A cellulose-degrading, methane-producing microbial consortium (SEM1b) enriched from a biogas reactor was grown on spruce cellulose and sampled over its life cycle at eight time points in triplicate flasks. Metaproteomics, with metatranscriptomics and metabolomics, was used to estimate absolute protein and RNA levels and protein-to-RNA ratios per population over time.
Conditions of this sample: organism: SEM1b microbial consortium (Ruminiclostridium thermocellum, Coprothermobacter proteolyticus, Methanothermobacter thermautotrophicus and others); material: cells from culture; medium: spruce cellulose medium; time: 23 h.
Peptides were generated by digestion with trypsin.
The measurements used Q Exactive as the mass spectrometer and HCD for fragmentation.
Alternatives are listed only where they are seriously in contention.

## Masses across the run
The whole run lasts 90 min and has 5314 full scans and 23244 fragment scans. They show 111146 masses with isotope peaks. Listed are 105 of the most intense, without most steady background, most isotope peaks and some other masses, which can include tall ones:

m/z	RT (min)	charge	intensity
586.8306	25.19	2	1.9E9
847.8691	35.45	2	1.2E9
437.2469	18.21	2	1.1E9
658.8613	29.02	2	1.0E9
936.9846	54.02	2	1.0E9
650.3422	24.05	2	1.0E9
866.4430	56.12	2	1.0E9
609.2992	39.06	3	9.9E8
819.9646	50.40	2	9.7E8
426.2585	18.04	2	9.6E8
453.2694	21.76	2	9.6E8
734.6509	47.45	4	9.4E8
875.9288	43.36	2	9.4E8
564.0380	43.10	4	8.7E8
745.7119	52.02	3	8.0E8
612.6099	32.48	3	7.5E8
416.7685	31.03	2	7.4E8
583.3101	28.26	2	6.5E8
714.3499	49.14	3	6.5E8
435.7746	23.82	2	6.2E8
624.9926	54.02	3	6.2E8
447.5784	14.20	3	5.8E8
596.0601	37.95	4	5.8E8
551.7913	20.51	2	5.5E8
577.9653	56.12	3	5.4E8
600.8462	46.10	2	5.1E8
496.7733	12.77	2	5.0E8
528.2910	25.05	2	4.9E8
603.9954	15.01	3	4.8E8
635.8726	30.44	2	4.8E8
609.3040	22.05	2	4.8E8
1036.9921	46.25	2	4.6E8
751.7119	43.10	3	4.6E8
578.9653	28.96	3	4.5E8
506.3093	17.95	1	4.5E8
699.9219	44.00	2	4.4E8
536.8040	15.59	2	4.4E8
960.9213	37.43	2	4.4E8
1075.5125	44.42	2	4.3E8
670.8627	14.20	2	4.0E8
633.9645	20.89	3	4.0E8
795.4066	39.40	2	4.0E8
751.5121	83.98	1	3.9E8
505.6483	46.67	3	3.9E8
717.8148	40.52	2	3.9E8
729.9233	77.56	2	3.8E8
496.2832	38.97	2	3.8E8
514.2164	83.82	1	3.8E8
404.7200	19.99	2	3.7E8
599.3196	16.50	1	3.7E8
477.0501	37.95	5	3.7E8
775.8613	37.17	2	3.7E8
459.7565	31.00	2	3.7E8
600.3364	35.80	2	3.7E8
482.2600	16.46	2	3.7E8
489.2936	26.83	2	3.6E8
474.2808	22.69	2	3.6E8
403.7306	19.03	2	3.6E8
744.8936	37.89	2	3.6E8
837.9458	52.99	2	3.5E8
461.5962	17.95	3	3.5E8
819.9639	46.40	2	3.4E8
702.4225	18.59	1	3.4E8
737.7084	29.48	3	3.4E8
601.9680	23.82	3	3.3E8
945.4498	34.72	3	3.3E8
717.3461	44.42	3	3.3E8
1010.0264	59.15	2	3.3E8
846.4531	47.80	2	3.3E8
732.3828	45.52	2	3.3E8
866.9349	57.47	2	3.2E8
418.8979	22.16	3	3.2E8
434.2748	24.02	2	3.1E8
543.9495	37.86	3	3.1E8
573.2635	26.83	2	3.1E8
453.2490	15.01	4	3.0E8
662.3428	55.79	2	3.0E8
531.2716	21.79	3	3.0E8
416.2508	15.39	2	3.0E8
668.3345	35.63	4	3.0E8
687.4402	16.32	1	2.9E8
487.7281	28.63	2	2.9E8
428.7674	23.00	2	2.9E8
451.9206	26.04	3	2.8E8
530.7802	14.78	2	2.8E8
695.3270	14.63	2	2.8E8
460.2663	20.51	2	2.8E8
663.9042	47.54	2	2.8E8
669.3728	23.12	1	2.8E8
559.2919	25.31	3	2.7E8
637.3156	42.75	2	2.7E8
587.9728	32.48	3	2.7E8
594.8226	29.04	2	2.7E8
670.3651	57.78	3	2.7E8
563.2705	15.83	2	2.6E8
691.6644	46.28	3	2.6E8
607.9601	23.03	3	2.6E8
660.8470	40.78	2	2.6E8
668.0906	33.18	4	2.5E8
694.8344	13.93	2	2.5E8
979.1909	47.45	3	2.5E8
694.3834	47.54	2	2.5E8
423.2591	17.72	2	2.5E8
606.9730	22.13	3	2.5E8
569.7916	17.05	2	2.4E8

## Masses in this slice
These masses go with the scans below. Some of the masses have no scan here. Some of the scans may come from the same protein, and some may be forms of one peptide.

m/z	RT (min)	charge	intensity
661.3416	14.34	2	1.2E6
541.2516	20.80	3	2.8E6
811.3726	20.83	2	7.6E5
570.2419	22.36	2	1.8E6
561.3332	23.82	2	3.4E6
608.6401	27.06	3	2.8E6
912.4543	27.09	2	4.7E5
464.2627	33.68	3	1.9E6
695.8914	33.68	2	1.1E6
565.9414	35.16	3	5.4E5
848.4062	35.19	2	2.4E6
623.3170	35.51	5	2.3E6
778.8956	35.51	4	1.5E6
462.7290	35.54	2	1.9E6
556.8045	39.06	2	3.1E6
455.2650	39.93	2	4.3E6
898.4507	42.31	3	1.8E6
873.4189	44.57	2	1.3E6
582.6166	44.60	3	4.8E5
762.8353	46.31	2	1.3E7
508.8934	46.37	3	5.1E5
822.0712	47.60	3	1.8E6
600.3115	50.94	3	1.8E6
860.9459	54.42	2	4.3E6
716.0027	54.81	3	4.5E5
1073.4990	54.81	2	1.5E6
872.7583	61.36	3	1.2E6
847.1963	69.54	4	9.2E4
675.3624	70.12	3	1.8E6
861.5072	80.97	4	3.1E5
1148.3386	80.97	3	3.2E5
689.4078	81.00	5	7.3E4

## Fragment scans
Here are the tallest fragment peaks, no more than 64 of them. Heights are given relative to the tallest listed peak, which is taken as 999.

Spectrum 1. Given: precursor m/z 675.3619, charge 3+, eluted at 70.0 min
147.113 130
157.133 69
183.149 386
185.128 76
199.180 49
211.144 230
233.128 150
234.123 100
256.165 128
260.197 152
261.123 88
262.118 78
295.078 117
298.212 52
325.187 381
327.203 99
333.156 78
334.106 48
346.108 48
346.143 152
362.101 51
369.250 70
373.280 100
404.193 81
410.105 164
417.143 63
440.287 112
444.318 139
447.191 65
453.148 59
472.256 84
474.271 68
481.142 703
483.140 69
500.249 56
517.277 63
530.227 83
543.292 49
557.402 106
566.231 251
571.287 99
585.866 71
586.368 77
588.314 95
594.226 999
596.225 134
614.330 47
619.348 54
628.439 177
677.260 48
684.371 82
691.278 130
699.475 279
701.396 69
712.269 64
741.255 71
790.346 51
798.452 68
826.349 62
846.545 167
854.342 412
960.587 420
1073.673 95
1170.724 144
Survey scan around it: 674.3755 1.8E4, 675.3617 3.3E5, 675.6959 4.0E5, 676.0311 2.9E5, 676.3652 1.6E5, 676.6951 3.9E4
Putative peptide: unassigned

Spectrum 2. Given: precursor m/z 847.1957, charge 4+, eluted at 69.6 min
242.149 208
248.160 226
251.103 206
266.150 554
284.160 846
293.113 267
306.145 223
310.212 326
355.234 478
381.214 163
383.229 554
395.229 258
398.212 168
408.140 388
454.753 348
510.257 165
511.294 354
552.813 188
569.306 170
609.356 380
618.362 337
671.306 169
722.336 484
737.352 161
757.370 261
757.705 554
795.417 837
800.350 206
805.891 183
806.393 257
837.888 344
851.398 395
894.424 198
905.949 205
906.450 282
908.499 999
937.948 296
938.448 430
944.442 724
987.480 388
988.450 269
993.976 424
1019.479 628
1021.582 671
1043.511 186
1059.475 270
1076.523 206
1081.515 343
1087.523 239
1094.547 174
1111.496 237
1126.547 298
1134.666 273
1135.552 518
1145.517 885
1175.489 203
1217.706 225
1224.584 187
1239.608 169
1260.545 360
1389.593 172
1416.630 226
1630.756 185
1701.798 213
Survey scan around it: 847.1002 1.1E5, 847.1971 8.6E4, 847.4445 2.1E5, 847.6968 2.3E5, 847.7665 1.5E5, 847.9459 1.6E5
Putative peptide: KPNPPFNILITLYSISNGKIDM(ox)IEEM(ox)FTK - 99%
Assignments: {"908.499": "b8", "795.417": "b7", "1021.582": "b9", "1019.479": "y17^2", "938.448": "y16^2 13C", "987.480": "y17-64^2", "609.356": "b11-18^2", "511.294": "b9^2", "454.753": "b8^2", "837.888": "y14^2", "618.362": "b11^2", "1126.547": "y19^2", "937.948": "y16^2", "906.450": "y16-64^2 13C", "1134.666": "b10", "395.229": "y3", "806.393": "y14-64^2 13C", "1111.496": "y9-64", "248.160": "y2", "1217.706": "b11-18", "800.350": "y6", "905.949": "y16-64^2", "1175.489": "y9", "894.424": "y15^2", "1224.584": "y10-64", "805.891": "y14-64^2", "1094.547": "y19-64^2", "569.306": "internal PPFNI", "671.306": "y5", "398.212": "b7^2", "737.352": "y12^2"}

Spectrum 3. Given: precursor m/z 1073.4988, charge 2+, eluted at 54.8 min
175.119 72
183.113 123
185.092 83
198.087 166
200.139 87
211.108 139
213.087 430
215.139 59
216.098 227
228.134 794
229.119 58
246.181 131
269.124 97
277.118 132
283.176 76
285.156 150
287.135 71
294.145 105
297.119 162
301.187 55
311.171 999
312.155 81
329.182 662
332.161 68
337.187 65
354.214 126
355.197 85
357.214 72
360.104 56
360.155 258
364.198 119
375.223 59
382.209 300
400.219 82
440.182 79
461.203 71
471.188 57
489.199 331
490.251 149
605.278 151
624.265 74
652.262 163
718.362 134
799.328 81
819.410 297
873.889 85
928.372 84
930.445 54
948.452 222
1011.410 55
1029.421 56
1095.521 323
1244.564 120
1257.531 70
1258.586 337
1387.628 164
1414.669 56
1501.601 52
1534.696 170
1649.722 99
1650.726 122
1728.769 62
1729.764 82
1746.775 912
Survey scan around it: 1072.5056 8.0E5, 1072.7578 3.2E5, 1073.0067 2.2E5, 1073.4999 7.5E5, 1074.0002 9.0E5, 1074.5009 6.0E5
Putative peptide: LNTAPDFEYFETLDDEVK - 99%
Assignments: {"311.171": "b3-18", "1746.775": "y14", "228.134": "b2", "329.182": "b3", "213.087": "internal PD", "1258.586": "y10", "489.199": "internal PDFE", "1095.521": "y9", "382.209": "b4-18", "819.410": "y7", "360.155": "internal PDF", "216.098": "internal NT", "948.452": "y8", "1534.696": "y12", "198.087": "internal NT-18", "1387.628": "y11", "652.262": "internal PDFEY", "605.278": "y5", "490.251": "y4", "211.108": "b2-17", "718.362": "y6", "277.118": "internal FE", "246.181": "y2", "1650.726": "y13 13C", "1649.722": "y13", "269.124": "internal NTA-18", "200.139": "a2", "873.889": "y14^2", "185.092": "internal PD-28", "400.219": "b4", "1729.764": "y14-18 13C", "312.155": "b3-17", "799.328": "internal PDFEYF", "440.182": "internal FEY", "357.214": "y3-18", "287.135": "internal NTA", "1728.769": "y14-18", "375.223": "y3", "215.139": "internal TL", "229.119": "internal LD", "360.104": "internal DDE", "301.187": "a3", "930.445": "y8-18"}

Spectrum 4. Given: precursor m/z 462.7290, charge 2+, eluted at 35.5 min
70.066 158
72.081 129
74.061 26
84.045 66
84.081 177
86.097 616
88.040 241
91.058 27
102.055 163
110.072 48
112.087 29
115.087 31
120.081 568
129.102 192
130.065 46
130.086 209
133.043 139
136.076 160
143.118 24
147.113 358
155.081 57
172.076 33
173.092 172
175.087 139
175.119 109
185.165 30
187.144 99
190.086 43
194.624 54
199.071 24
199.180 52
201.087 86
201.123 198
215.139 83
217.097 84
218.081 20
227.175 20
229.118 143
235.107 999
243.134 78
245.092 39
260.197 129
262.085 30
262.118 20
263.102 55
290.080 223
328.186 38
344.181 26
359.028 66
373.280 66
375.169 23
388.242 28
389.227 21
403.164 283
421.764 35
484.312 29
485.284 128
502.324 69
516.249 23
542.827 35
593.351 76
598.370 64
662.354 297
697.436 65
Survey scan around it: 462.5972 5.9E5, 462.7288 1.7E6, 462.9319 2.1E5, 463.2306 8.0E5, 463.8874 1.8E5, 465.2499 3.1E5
Putative peptide: DFC(cam)ELIK - 99%
Assignments: {"235.107": "a2", "86.097": "imm(L/I)", "120.081": "imm(F)", "147.113": "y1", "662.354": "y5", "403.164": "internal C(cam)EL", "88.040": "a1", "290.080": "internal C(cam)E", "130.086": "y1-17", "129.102": "y1-18", "84.081": "imm(K-17)", "102.055": "imm(E)", "133.043": "imm(C(cam))", "260.197": "y2", "215.139": "internal EL-28", "243.134": "internal EL", "502.324": "y4", "373.280": "y3", "84.045": "imm(E-18)", "263.102": "b2", "199.180": "internal LI-28", "245.092": "b2-18", "262.085": "internal C(cam)E-28", "484.312": "y4-18", "516.249": "internal C(cam)ELI", "227.175": "internal LI"}

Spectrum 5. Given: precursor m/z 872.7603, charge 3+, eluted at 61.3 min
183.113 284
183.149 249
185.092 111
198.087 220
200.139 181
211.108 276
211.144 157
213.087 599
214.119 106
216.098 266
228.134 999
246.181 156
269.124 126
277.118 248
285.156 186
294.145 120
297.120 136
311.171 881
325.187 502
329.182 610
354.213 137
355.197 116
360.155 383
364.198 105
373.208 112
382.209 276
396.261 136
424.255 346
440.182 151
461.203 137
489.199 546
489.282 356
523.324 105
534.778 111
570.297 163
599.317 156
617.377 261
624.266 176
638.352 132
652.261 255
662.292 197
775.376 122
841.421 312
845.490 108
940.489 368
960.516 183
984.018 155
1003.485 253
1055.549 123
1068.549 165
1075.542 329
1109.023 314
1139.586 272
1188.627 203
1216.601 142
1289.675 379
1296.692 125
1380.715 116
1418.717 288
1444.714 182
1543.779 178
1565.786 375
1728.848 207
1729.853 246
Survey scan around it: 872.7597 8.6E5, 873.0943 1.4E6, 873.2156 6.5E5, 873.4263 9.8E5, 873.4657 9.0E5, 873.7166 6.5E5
Relative to scan 3, this peptide measures about 470.28 Da heavier. The peaks in common include scan 3's b2, b3 and y2. Moved by the same mass: scan 3's y3 to 845.490 (y7 here), y4 to 960.516 (y8 here), y5 to 1075.542 (y9 here), y6 to 1188.627 (y10 here), y7 to 1289.675 (y11 here).
Putative peptide: LNTAPDFEYFETLDDEVKGWVK - 99%
Assignments: {"228.134": "b2", "311.171": "b3-18", "329.182": "b3", "213.087": "internal PD", "489.199": "internal PDFE", "360.155": "internal PDF", "1289.675": "y11", "1565.786": "y13", "489.282": "y4", "1075.542": "y9", "1109.023": "y18^2", "1418.717": "y12", "211.108": "b2-17", "382.209": "b4-18", "216.098": "internal NT", "617.377": "y5", "652.261": "internal PDFEY", "277.118": "internal FE", "1729.853": "y14 13C", "198.087": "internal NT-18", "1728.848": "y14", "1188.627": "y10", "960.516": "y8", "200.139": "a2", "246.181": "y2", "440.182": "internal FEY", "185.092": "internal PD-28", "845.490": "y7"}

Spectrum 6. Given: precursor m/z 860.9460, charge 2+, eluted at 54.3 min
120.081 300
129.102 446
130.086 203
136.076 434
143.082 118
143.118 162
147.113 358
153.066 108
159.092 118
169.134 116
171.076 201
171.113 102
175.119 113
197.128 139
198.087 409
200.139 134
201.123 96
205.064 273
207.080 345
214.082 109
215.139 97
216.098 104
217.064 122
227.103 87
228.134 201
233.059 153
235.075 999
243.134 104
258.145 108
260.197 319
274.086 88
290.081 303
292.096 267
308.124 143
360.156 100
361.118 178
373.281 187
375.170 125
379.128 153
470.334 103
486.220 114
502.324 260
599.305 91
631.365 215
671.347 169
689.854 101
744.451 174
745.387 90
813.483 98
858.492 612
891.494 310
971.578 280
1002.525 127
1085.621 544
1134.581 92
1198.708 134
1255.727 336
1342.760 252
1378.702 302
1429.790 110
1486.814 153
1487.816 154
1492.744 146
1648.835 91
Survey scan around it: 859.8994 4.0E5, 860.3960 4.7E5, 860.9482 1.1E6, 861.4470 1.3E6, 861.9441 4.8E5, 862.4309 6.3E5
Putative peptide: M(ox)SGSSGLNINLEELLK - 99%
Assignments: {"235.075": "b2", "858.492": "y7", "1085.621": "y9", "129.102": "y1-18", "147.113": "y1", "207.080": "a2", "1255.727": "y11", "260.197": "y2", "971.578": "y8", "292.096": "b3", "502.324": "y4", "1342.760": "y12", "631.365": "y5", "130.086": "y1-17", "228.134": "internal LN", "171.076": "b2-64", "373.281": "y3", "361.118": "b4-18", "744.451": "y6", "143.118": "internal GL-28", "1487.816": "y14 13C", "379.128": "b4", "1486.814": "y14", "200.139": "internal LN-28", "1198.708": "y10", "217.064": "b2-18", "486.220": "internal NLEE", "1429.790": "y13", "258.145": "internal SGL", "243.134": "internal LE", "171.113": "internal GL", "215.139": "internal LE-28", "274.086": "b3-18"}

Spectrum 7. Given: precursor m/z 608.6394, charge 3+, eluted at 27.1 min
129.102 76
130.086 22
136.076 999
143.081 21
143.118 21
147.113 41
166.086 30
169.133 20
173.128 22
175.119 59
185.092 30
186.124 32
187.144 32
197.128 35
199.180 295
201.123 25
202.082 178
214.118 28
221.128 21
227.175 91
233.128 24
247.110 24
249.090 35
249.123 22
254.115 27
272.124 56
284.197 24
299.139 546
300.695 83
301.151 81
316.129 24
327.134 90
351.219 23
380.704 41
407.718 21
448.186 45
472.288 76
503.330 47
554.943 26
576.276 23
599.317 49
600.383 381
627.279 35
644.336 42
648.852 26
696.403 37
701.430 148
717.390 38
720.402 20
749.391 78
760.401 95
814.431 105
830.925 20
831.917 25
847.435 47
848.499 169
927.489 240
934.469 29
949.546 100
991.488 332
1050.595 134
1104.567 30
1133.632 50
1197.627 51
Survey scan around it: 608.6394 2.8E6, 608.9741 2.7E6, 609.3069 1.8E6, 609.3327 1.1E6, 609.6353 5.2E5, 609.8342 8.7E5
Putative peptide: YYSNVM(ox)TTFTPSLRK - 99%
Assignments: {"136.076": "imm(Y)", "299.139": "a2", "600.383": "y5", "202.082": "internal SN", "848.499": "y7", "701.430": "y6", "1050.595": "y9", "949.546": "y8", "327.134": "b2", "300.695": "y5^2", "301.151": "internal SNV", "749.391": "y13^2", "129.102": "y1-18", "1197.627": "y10", "1133.632": "y10-64", "599.317": "y10^2", "503.330": "y4", "448.186": "internal SNVM(ox)", "147.113": "y1", "717.390": "y13-64^2", "249.090": "internal M(ox)T", "627.279": "b5", "186.124": "internal NV-28", "185.092": "internal PS", "214.118": "internal NV", "648.852": "y11^2", "201.123": "internal SL", "247.110": "internal VM(ox)", "351.219": "y6^2", "249.123": "internal TF", "173.128": "internal SL-28", "130.086": "y1-17", "221.128": "internal TF-28", "830.925": "y14^2"}

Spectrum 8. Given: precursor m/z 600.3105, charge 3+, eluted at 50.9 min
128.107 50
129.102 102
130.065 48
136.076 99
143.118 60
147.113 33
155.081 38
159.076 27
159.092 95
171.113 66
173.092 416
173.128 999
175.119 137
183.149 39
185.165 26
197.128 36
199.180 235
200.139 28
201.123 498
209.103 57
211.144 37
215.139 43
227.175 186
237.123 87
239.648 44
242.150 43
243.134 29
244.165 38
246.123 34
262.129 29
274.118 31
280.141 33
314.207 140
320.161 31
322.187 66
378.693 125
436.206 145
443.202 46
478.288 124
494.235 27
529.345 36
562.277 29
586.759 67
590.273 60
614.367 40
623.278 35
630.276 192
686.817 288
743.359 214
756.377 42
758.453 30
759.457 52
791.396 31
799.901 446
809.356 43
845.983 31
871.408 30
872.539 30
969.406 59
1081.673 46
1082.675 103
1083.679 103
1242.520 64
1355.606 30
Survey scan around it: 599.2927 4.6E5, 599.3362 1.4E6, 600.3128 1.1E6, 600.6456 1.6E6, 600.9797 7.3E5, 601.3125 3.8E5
Putative peptide: TVLLLSWDDYDRFR - 99%
Assignments: {"173.128": "a2", "201.123": "b2", "799.901": "y12^2", "686.817": "y10^2", "199.180": "internal LL-28", "743.359": "y11^2", "630.276": "y9^2", "227.175": "internal LL", "436.206": "y6^2", "314.207": "b3", "175.119": "y1", "378.693": "y5^2", "478.288": "y3", "136.076": "imm(Y)", "159.092": "imm(W)", "586.759": "y8^2", "322.187": "y2", "1242.520": "y9-17", "969.406": "y7-17", "239.648": "y3^2", "756.377": "y5", "246.123": "internal SW-28", "274.118": "internal SW", "871.408": "y6", "1355.606": "y10-17"}

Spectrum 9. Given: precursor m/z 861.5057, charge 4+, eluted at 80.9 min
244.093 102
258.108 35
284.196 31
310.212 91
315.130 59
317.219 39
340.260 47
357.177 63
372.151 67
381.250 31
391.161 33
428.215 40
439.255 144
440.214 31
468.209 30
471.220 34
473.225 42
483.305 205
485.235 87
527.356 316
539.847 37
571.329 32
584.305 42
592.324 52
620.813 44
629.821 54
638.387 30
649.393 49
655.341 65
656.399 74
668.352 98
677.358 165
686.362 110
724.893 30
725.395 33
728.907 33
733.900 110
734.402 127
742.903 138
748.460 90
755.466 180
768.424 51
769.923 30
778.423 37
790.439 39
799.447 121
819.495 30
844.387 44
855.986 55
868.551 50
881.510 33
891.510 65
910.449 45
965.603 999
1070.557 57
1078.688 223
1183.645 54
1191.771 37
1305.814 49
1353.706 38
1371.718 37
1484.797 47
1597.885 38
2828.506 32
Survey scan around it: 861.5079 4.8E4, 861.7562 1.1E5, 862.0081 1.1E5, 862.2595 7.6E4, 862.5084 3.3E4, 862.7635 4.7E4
Putative peptide: LLIGEDKGPM(ox)LSTLILAVGAENILPIVEPLVAK - 99%
Assignments: {"965.603": "y9", "527.356": "y5", "1078.688": "y10", "483.305": "y9^2", "755.466": "y7", "677.358": "b13-18^2", "439.255": "internal PIVE", "742.903": "b14^2", "734.402": "b14-18^2 13C", "799.447": "b15^2", "686.362": "b13^2", "733.900": "b14-18^2", "244.093": "internal EN", "310.212": "internal PIV", "656.399": "y6", "372.151": "internal GAEN", "891.510": "b17^2", "357.177": "internal ENI", "315.130": "internal AEN", "1070.557": "b10", "855.986": "b16^2", "1183.645": "b11", "592.324": "b11^2", "868.551": "y8", "649.393": "internal PIVEPL", "1305.814": "y12", "340.260": "b3", "1484.797": "b14", "428.215": "internal AENI", "317.219": "y3", "790.439": "b15-18^2", "1353.706": "b13-18", "1597.885": "b15", "1191.771": "y11", "539.847": "y10^2", "1371.718": "b13", "258.108": "internal GAE", "381.250": "internal PLVA", "284.196": "internal LIG", "638.387": "y6-18"}

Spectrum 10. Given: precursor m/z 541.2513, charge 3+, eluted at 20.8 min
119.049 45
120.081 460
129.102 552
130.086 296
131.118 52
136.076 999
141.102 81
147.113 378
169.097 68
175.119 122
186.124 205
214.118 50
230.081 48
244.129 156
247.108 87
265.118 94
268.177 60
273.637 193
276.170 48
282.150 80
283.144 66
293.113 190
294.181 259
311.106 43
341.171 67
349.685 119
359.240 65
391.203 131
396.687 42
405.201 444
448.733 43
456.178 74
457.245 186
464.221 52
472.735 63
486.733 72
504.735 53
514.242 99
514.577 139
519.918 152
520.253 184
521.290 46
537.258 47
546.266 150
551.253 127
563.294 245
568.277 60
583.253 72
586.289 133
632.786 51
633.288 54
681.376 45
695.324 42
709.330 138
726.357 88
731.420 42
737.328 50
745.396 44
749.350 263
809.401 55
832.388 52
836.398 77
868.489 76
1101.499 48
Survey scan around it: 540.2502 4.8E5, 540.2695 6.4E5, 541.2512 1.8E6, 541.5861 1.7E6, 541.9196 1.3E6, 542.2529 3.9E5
Putative peptide: KRYDYM(diox)FEYFK - 90%
Assignments: {"136.076": "imm(Y)", "129.102": "y1-18", "120.081": "imm(F)", "147.113": "y1", "130.086": "y1-17", "294.181": "y2", "563.294": "b4", "273.637": "b4-17^2", "293.113": "internal EY", "457.245": "y3", "546.266": "b4-17", "709.330": "b5-17", "586.289": "y4", "265.118": "internal EY-28", "726.357": "b5", "282.150": "b4^2", "583.253": "b8^2", "568.277": "y4-18", "268.177": "b2-17", "276.170": "y2-18", "311.106": "internal M(diox)F"}

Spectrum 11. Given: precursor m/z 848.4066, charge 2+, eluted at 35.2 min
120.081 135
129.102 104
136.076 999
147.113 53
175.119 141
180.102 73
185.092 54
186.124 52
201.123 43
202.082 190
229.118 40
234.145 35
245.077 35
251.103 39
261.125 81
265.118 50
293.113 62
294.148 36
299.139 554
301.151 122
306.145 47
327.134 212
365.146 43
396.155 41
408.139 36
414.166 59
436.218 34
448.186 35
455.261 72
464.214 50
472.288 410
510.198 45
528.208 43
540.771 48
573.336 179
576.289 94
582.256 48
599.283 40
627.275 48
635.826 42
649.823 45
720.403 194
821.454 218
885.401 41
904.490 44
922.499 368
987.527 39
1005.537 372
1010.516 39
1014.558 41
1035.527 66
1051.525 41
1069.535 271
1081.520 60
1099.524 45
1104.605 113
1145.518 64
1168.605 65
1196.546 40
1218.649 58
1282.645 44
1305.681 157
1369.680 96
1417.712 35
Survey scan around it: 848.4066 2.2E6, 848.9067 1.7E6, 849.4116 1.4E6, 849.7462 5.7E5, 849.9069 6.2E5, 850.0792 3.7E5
Compared with scan 7, this peptide measures about 128.10 Da lighter. Recurring here: that scan's b2 and b5. Moved by the same mass: scan 7's y5 to 472.288 (y4 here), y6 to 573.336 (y5 here), y7 to 720.403 (y6 here), y8 to 821.454 (y7 here), y9 to 922.499 (y8 here).
Putative peptide: YYSNVM(ox)TTFTPSLR - 99%
Assignments: {"136.076": "imm(Y)", "299.139": "a2", "472.288": "y4", "1005.537": "y9-64", "922.499": "y8", "1069.535": "y9", "821.454": "y7", "327.134": "b2", "720.403": "y6", "202.082": "internal SN", "573.336": "y5", "1305.681": "y12-64", "175.119": "y1", "120.081": "imm(F)", "301.151": "internal SNV", "1104.605": "y10-64", "1369.680": "y12", "576.289": "y10-17^2", "455.261": "y4-17", "1168.605": "y10", "414.166": "b3", "1218.649": "y11-64", "185.092": "internal PS", "464.214": "internal YSNV", "627.275": "b5", "510.198": "b4-18", "1282.645": "y11", "904.490": "y8-18", "365.146": "internal YSN", "201.123": "internal SL", "528.208": "b4", "1051.525": "y9-18", "396.155": "b3-18", "599.283": "a5", "251.103": "internal YS", "448.186": "internal SNVM(ox)"}

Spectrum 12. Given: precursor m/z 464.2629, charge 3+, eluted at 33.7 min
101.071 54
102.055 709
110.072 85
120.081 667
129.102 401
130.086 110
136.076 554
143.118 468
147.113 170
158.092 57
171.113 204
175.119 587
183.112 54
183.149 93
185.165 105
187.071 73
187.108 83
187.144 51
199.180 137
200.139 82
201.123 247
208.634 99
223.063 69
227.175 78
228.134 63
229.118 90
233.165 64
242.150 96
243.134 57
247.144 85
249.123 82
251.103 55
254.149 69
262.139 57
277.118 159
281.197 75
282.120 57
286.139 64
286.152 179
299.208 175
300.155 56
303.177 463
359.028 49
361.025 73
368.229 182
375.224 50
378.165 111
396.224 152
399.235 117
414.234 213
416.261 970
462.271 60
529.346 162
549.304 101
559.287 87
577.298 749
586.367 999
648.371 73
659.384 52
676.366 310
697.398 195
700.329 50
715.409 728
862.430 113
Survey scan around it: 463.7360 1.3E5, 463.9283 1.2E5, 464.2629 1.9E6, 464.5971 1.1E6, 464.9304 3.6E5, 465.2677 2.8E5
Putative peptide: KAVDYVEGILQR - 99%
Assignments: {"586.367": "y5", "416.261": "y3", "577.298": "b5", "715.409": "y6", "102.055": "imm(E)", "175.119": "y1", "136.076": "imm(Y)", "143.118": "internal AV-28", "303.177": "y2", "676.366": "b6", "201.123": "internal VE-28", "414.234": "b4", "171.113": "internal AV", "697.398": "y6-18", "286.152": "y2-17", "299.208": "b3", "529.346": "y4", "396.224": "b4-18", "199.180": "internal IL-28", "399.235": "y3-17", "862.430": "b8", "378.165": "internal VDY", "549.304": "a5", "208.634": "y3^2", "242.150": "internal LQ", "229.118": "internal VE", "559.287": "b5-18", "200.139": "b2", "227.175": "internal IL", "281.197": "b3-18", "187.071": "internal EG", "648.371": "a6", "286.139": "internal AVD", "158.092": "y1-17", "300.155": "internal EGI", "101.071": "imm(Q)", "183.112": "b2-17"}

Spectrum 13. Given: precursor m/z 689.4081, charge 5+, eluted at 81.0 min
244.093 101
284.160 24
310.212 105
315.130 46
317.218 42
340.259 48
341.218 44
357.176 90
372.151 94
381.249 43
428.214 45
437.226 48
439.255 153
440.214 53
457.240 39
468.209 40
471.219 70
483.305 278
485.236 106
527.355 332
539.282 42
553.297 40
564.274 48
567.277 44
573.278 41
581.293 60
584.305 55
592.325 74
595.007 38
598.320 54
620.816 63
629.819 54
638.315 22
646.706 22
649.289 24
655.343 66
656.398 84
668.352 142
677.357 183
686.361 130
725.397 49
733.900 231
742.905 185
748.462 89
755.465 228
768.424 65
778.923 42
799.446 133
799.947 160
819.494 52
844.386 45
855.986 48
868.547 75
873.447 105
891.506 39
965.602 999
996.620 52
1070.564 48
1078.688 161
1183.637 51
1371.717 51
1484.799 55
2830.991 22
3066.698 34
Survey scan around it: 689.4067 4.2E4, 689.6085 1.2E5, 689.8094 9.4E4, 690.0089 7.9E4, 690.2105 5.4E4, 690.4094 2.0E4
Same neutral mass as scan 9, at another charge and at about the same time. The peaks in common include scan 9's y3, y5, y6, y7, y8, y9, y9^2 and y10.
Putative peptide: LLIGEDKGPM(ox)LSTLILAVGAENILPIVEPLVAK - 90%
Assignments: {"965.602": "y9", "527.355": "y5", "483.305": "y9^2", "733.900": "b14-18^2", "755.465": "y7", "742.905": "b14^2", "677.357": "b13-18^2", "1078.688": "y10", "799.947": "b15^2 13C", "439.255": "internal PIVE", "799.446": "b15^2", "686.361": "b13^2", "310.212": "internal PIV", "244.093": "internal EN", "372.151": "internal GAEN", "357.176": "internal ENI", "656.398": "y6", "868.547": "y8", "592.325": "b11^2", "1484.799": "b14", "1183.637": "b11", "1371.717": "b13", "1070.564": "b10", "855.986": "b16^2", "340.259": "b3", "315.130": "internal AEN", "428.214": "internal AENI", "341.218": "internal NIL", "381.249": "internal PLVA", "317.218": "y3", "891.506": "b17^2"}

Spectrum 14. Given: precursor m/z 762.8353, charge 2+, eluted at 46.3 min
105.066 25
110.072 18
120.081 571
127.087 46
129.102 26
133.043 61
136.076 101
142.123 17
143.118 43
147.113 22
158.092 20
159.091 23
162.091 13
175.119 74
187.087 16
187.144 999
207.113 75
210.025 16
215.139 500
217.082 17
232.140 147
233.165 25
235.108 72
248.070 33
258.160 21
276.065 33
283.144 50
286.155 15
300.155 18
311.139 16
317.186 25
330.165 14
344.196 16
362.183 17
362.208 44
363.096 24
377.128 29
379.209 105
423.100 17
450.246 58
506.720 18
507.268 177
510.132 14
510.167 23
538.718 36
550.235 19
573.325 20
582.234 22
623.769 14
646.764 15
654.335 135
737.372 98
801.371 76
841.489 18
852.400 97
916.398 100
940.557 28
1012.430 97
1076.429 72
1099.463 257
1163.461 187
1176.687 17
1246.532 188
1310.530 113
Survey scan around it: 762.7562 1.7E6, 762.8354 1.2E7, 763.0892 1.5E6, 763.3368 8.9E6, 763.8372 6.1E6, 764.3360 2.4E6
Putative peptide: TLFSC(cam)DM(ox)FGAFGR - 99%
Assignments: {"187.144": "a2", "120.081": "imm(F)", "215.139": "b2", "1099.463": "y10-64", "1246.532": "y11-64", "1163.461": "y10", "507.268": "y5", "232.140": "y2", "654.335": "y6", "1310.530": "y11", "379.209": "y3", "916.398": "y8", "737.372": "y7-64", "1012.430": "y9-64", "852.400": "y8-64", "801.371": "y7", "207.113": "internal FS-28", "175.119": "y1", "1076.429": "y9", "235.108": "internal FS", "133.043": "imm(C(cam))", "450.246": "y4", "362.208": "b3", "538.718": "y9^2", "276.065": "internal C(cam)D", "248.070": "internal SC(cam)", "363.096": "internal SC(cam)D", "510.167": "internal FSC(cam)D", "582.234": "y10^2", "158.092": "y1-17", "550.235": "y10-64^2", "506.720": "y9-64^2", "423.100": "internal C(cam)DM(ox)", "362.183": "y3-17", "344.196": "b3-18", "646.764": "y11-18^2", "510.132": "internal SC(cam)DM(ox)"}

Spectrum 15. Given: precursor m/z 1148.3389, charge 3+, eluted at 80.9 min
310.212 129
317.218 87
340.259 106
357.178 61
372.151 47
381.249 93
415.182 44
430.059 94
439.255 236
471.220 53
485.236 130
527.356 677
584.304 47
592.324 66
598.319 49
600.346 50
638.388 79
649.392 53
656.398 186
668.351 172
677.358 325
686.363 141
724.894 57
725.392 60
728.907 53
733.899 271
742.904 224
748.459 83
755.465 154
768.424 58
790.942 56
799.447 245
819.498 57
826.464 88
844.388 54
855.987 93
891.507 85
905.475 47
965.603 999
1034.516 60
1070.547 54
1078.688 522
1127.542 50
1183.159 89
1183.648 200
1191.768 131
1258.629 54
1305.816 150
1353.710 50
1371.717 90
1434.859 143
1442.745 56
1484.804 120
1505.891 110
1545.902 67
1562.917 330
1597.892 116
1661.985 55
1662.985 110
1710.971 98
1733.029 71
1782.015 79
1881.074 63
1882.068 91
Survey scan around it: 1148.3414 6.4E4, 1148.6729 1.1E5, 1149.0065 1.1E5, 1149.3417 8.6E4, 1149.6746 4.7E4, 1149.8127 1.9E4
The same neutral mass as scan 9, in a different charge state and at about the same time. Recurring here: scan 9's y3, y5, y6, y7, y9, y10, y11 and y12.
Putative peptide: LLIGEDKGPM(ox)LSTLILAVGAENILPIVEPLVAK - 99%
Assignments: {"965.603": "y9", "527.356": "y5", "1078.688": "y10", "1562.917": "y15", "677.358": "b13-18^2", "733.899": "b14-18^2", "799.447": "b15^2", "439.255": "internal PIVE", "742.904": "b14^2", "1183.648": "b11", "656.398": "y6", "755.465": "y7", "1305.816": "y12", "1434.859": "y13", "686.363": "b13^2", "1191.768": "y11", "310.212": "internal PIV", "1484.804": "b14", "1597.892": "b15", "1505.891": "y14", "1662.985": "y16 13C", "340.259": "b3", "1710.971": "b16", "381.249": "internal PLVA", "855.987": "b16^2", "1882.068": "b18 13C", "1371.717": "b13", "1183.159": "b23^2", "826.464": "b8", "317.218": "y3", "891.507": "b17^2", "638.388": "y6-18", "1782.015": "b17", "1733.029": "y17", "1545.902": "y15-17", "592.324": "b11^2", "1881.074": "b18", "357.178": "internal ENI", "1661.985": "y16", "1070.547": "b10", "649.392": "internal PIVEPL", "1353.710": "b13-18", "372.151": "internal GAEN", "415.182": "internal IGED"}

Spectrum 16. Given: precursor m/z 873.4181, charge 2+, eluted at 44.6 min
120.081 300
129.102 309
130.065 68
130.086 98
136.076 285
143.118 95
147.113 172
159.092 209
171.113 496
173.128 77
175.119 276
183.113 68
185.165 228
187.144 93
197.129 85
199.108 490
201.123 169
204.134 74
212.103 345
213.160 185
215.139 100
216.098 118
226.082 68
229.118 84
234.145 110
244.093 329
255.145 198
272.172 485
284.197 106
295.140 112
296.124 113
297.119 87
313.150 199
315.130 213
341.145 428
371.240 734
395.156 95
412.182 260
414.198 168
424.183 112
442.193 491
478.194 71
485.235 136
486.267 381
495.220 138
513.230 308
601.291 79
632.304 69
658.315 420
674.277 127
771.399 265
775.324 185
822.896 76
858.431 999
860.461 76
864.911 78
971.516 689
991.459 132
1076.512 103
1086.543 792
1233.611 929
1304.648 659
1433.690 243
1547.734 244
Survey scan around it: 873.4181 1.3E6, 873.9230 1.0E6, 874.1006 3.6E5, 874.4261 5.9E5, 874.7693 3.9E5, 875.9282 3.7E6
Putative peptide: TPNEAFDISLGDDVPR - 90%
Assignments: {"858.431": "y8", "1233.611": "y11", "1086.543": "y10", "371.240": "y3", "971.516": "y9", "1304.648": "y12", "171.113": "a2", "442.193": "b4", "199.108": "b2", "272.172": "y2", "341.145": "internal PNE", "658.315": "y6", "486.267": "y4", "212.103": "internal PN", "244.093": "internal NE", "513.230": "b5", "120.081": "imm(F)", "175.119": "y1", "771.399": "y7", "412.182": "internal PNEA", "1547.734": "y14", "1433.690": "y13", "315.130": "internal NEA", "313.150": "b3", "255.145": "y2-17", "775.324": "b7", "201.123": "internal IS", "414.198": "a4", "495.220": "b5-18", "485.235": "a5", "674.277": "internal PNEAFD", "216.098": "internal NE-28", "296.124": "b3-17", "424.183": "b4-18", "295.140": "b3-18", "297.119": "internal NEA-18", "197.129": "internal VP", "229.118": "internal DI", "601.291": "y5", "864.911": "precursor-17^2", "173.128": "internal IS-28", "822.896": "y15^2", "226.082": "internal NE-18", "183.113": "internal IS-18"}

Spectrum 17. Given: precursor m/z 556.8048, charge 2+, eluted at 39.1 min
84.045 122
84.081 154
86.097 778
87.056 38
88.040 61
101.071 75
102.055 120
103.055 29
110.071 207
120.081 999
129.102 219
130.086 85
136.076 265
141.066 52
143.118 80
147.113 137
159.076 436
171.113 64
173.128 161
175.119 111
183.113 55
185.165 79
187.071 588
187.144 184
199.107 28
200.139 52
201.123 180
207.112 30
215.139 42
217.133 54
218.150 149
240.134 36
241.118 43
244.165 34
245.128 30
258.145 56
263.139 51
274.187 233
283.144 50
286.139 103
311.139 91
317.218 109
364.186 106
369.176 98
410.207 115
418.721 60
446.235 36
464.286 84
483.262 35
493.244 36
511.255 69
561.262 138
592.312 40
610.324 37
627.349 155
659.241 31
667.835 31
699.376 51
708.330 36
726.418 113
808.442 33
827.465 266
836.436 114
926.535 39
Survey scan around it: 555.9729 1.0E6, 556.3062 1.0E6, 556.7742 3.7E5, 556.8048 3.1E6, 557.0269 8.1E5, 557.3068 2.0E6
Putative peptide: DAVTVYFVAK - 99%
Assignments: {"120.081": "imm(F)", "187.071": "b2", "159.076": "a2", "827.465": "y7", "136.076": "imm(Y)", "129.102": "y1-18", "201.123": "y2-17", "627.349": "y5", "84.081": "imm(K-17)", "218.150": "y2", "147.113": "y1", "410.207": "internal VYF", "726.418": "y6", "317.218": "y3", "364.186": "internal TVY", "286.139": "b3", "369.176": "b4-18", "311.139": "internal YF", "130.086": "y1-17", "464.286": "y4", "143.118": "internal AV-28", "511.255": "internal TVYF", "171.113": "internal AV", "88.040": "a1", "258.145": "a3", "200.139": "y2-18", "263.139": "internal VY", "283.144": "internal YF-28", "926.535": "y8", "610.324": "y5-17"}

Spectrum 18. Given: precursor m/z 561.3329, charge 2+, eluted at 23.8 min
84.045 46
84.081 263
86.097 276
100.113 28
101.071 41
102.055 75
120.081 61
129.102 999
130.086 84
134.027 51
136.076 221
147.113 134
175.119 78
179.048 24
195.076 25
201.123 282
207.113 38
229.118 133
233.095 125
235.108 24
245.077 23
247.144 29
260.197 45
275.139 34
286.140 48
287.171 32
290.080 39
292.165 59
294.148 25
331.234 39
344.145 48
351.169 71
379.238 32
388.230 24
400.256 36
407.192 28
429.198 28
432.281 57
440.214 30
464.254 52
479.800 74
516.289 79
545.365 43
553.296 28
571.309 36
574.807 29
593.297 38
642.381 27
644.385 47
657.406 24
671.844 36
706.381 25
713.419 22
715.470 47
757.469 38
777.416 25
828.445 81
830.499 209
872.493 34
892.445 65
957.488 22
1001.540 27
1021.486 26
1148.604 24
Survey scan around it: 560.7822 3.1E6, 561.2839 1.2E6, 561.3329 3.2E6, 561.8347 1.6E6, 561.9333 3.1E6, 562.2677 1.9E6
Putative peptide: YKDGIITALK - 99%
Assignments: {"129.102": "y1-18", "86.097": "imm(L/I)", "84.081": "imm(K-17)", "136.076": "imm(Y)", "830.499": "y8", "147.113": "y1", "130.086": "y1-17", "479.800": "y9^2", "292.165": "b2", "432.281": "y4", "286.140": "internal DGI", "715.470": "y7", "260.197": "y2", "545.365": "y5", "331.234": "y3", "275.139": "b2-17", "407.192": "b3"}

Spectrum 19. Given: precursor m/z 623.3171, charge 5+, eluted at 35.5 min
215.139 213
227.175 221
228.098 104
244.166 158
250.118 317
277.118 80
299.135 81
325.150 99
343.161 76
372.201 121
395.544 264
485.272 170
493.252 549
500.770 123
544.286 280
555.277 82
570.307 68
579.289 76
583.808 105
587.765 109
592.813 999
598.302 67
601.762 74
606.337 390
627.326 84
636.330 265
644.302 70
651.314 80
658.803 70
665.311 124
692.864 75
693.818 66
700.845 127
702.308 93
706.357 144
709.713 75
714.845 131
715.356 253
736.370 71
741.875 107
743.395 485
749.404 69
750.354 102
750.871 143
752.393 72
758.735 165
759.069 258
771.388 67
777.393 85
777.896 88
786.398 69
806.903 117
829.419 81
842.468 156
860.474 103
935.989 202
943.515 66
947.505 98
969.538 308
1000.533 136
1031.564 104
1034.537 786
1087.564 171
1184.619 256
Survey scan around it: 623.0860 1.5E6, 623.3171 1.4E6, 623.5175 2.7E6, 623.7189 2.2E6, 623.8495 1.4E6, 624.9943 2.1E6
Putative peptide: LISM(ox)HPDKDEFVLAAGTSPSGTVHIGNFR - 99%
Assignments: {"592.813": "y11^2", "493.252": "y4", "743.395": "y6", "606.337": "y5", "544.286": "y10^2", "636.330": "y12^2", "395.544": "y11^3", "1184.619": "y11", "227.175": "b2", "1087.564": "y10", "842.468": "y7", "706.357": "y14-18^2", "1000.533": "y9", "714.845": "b12^2", "665.311": "b11^2", "500.770": "y9^2", "372.201": "y6^2", "806.903": "b14^2", "741.875": "y15-18^2", "583.808": "y11-18^2", "777.896": "y16-18^2 13C", "777.393": "y16-18^2", "627.326": "y12-18^2", "277.118": "internal EF", "343.161": "internal GTSP", "579.289": "internal PSGTVH", "786.398": "y16^2", "570.307": "a5", "771.388": "b13^2", "598.302": "b5", "943.515": "y8"}

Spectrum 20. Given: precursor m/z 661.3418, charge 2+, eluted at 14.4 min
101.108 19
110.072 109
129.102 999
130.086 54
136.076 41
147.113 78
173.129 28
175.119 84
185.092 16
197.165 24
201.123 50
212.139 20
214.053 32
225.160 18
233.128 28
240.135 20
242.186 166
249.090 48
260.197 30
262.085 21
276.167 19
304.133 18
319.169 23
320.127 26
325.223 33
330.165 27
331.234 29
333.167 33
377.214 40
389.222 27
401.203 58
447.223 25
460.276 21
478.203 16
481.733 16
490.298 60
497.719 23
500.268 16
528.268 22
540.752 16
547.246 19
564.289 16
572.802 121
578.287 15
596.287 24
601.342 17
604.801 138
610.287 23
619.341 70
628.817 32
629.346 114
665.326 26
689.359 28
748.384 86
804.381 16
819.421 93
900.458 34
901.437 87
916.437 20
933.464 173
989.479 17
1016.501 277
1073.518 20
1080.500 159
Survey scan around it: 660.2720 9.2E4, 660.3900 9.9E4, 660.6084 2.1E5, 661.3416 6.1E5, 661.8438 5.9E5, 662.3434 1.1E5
Putative peptide: IKM(ox)NAEELTTR - 99%
Assignments: {"1016.501": "y9-64", "933.464": "y8", "242.186": "b2", "1080.500": "y9", "604.801": "y10^2", "572.802": "y10-64^2", "629.346": "precursor-64^2", "819.421": "y7", "748.384": "y6", "175.119": "y1", "619.341": "y5", "490.298": "y4", "377.214": "y3", "325.223": "b3-64", "389.222": "b3", "596.287": "y10-17^2", "916.437": "y8-17", "101.108": "imm(K)", "276.167": "y2", "225.160": "b2-17", "540.752": "y9^2"}
Looks chimeric with: TM(ox)ATPDGESQIR (2+), giving b2 249.090, b3 320.127, y6 689.359, y7 804.381, y8 901.437, y10 1073.518

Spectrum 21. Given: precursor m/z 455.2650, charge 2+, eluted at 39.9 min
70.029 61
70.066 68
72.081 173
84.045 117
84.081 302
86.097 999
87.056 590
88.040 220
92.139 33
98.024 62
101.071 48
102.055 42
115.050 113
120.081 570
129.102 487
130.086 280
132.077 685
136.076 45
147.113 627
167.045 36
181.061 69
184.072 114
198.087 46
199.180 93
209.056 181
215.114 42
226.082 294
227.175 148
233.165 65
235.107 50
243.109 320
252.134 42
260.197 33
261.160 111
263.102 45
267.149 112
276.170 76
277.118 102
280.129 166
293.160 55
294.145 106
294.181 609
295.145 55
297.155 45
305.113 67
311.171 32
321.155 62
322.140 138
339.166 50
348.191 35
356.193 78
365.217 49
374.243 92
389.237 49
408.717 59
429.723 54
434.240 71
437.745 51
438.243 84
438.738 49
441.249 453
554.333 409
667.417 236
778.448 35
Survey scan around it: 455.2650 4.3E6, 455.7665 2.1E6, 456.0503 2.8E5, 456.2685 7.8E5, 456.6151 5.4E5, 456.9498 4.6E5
Putative peptide: NQLLFFK - 99%
Assignments: {"86.097": "imm(L/I)", "147.113": "y1", "294.181": "y2", "87.056": "a1", "120.081": "imm(F)", "129.102": "y1-18", "441.249": "y3", "554.333": "y4", "243.109": "b2", "84.081": "imm(K-17)", "226.082": "b2-17", "130.086": "y1-17", "667.417": "y5", "227.175": "internal LL", "84.045": "imm(Q-17)", "267.149": "internal FF-28", "261.160": "internal LF", "199.180": "internal LL-28", "374.243": "internal LLF", "356.193": "b3", "276.170": "y2-18", "233.165": "internal LF-28", "295.145": "internal FF", "339.166": "b3-17", "101.071": "imm(Q)", "215.114": "a2", "778.448": "y6-17"}

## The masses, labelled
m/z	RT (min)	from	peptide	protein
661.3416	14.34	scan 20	IKM(ox)NAEELTTR	lysS
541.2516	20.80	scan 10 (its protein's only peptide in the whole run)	KRYDYM(diox)FEYFK	Glutamate--cysteine ligase (A0A1H3AUE7) (rests on one peptide)
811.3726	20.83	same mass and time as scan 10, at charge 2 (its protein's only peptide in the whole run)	KRYDYM(diox)FEYFK	Glutamate--cysteine ligase (A0A1H3AUE7) (rests on one peptide)
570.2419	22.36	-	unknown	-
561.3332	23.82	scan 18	YKDGIITALK	lysS
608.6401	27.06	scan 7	YYSNVM(ox)TTFTPSLRK	Flavorubredoxin (A0A1H3EFA0)
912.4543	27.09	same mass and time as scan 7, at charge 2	YYSNVM(ox)TTFTPSLRK	Flavorubredoxin (A0A1H3EFA0)
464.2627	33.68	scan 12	KAVDYVEGILQR	Flavorubredoxin (A0A1H3EFA0)
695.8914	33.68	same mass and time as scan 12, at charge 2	KAVDYVEGILQR	Flavorubredoxin (A0A1H3EFA0)
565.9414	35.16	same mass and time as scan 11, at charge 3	YYSNVM(ox)TTFTPSLR	Flavorubredoxin (A0A1H3EFA0)
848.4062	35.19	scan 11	YYSNVM(ox)TTFTPSLR	Flavorubredoxin (A0A1H3EFA0)
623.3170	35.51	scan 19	LISM(ox)HPDKDEFVLAAGTSPSGTVHIGNFR	lysS
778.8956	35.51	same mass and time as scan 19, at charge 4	LISM(ox)HPDKDEFVLAAGTSPSGTVHIGNFR	lysS
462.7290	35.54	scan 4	DFC(cam)ELIK	lysS
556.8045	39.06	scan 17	DAVTVYFVAK	lysS
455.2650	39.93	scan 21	NQLLFFK	lysS
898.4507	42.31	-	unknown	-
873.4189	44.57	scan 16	TPNEAFDISLGDDVPR	lysS
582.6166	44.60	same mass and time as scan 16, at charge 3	TPNEAFDISLGDDVPR	lysS
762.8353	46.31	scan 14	TLFSC(cam)DM(ox)FGAFGR	Flavorubredoxin (A0A1H3EFA0)
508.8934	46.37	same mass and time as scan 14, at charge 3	TLFSC(cam)DM(ox)FGAFGR	Flavorubredoxin (A0A1H3EFA0)
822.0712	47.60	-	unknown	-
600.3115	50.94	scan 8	TVLLLSWDDYDRFR	lysS
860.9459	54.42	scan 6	M(ox)SGSSGLNINLEELLK	lysS
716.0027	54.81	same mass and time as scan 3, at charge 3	LNTAPDFEYFETLDDEVK	lysS
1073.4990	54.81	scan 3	LNTAPDFEYFETLDDEVK	lysS
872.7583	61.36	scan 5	LNTAPDFEYFETLDDEVKGWVK	lysS
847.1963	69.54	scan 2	KPNPPFNILITLYSISNGKIDM(ox)IEEM(ox)FTK	lysS
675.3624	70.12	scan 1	unknown	-
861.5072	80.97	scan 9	LLIGEDKGPM(ox)LSTLILAVGAENILPIVEPLVAK	lysS
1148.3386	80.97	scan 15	LLIGEDKGPM(ox)LSTLILAVGAENILPIVEPLVAK	lysS
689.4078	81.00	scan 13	LLIGEDKGPM(ox)LSTLILAVGAENILPIVEPLVAK	lysS

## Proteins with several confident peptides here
- Scans 2, 3, 4, 5, 6, 8, 9, 13, 15, 16, 17, 18, 19, 20 and 21: 13 peptides of Lysine--tRNA ligase (lysS, A3DJ85, Acetivibrio thermocellus). These scans cover residues 11-49, 58-71, 140-149, 287-302, 317-332, 369-397, 429-468, 486-492 and 497-529 of its 533 residues.
- Scans 7, 11, 12 and 14: 4 peptides of Flavorubredoxin (SAMN05660923_02885, A0A1H3EFA0, Tepidimicrobium xylanilyticum). These scans cover residues 161-173, 198-212 and 272-283 of its 407 residues.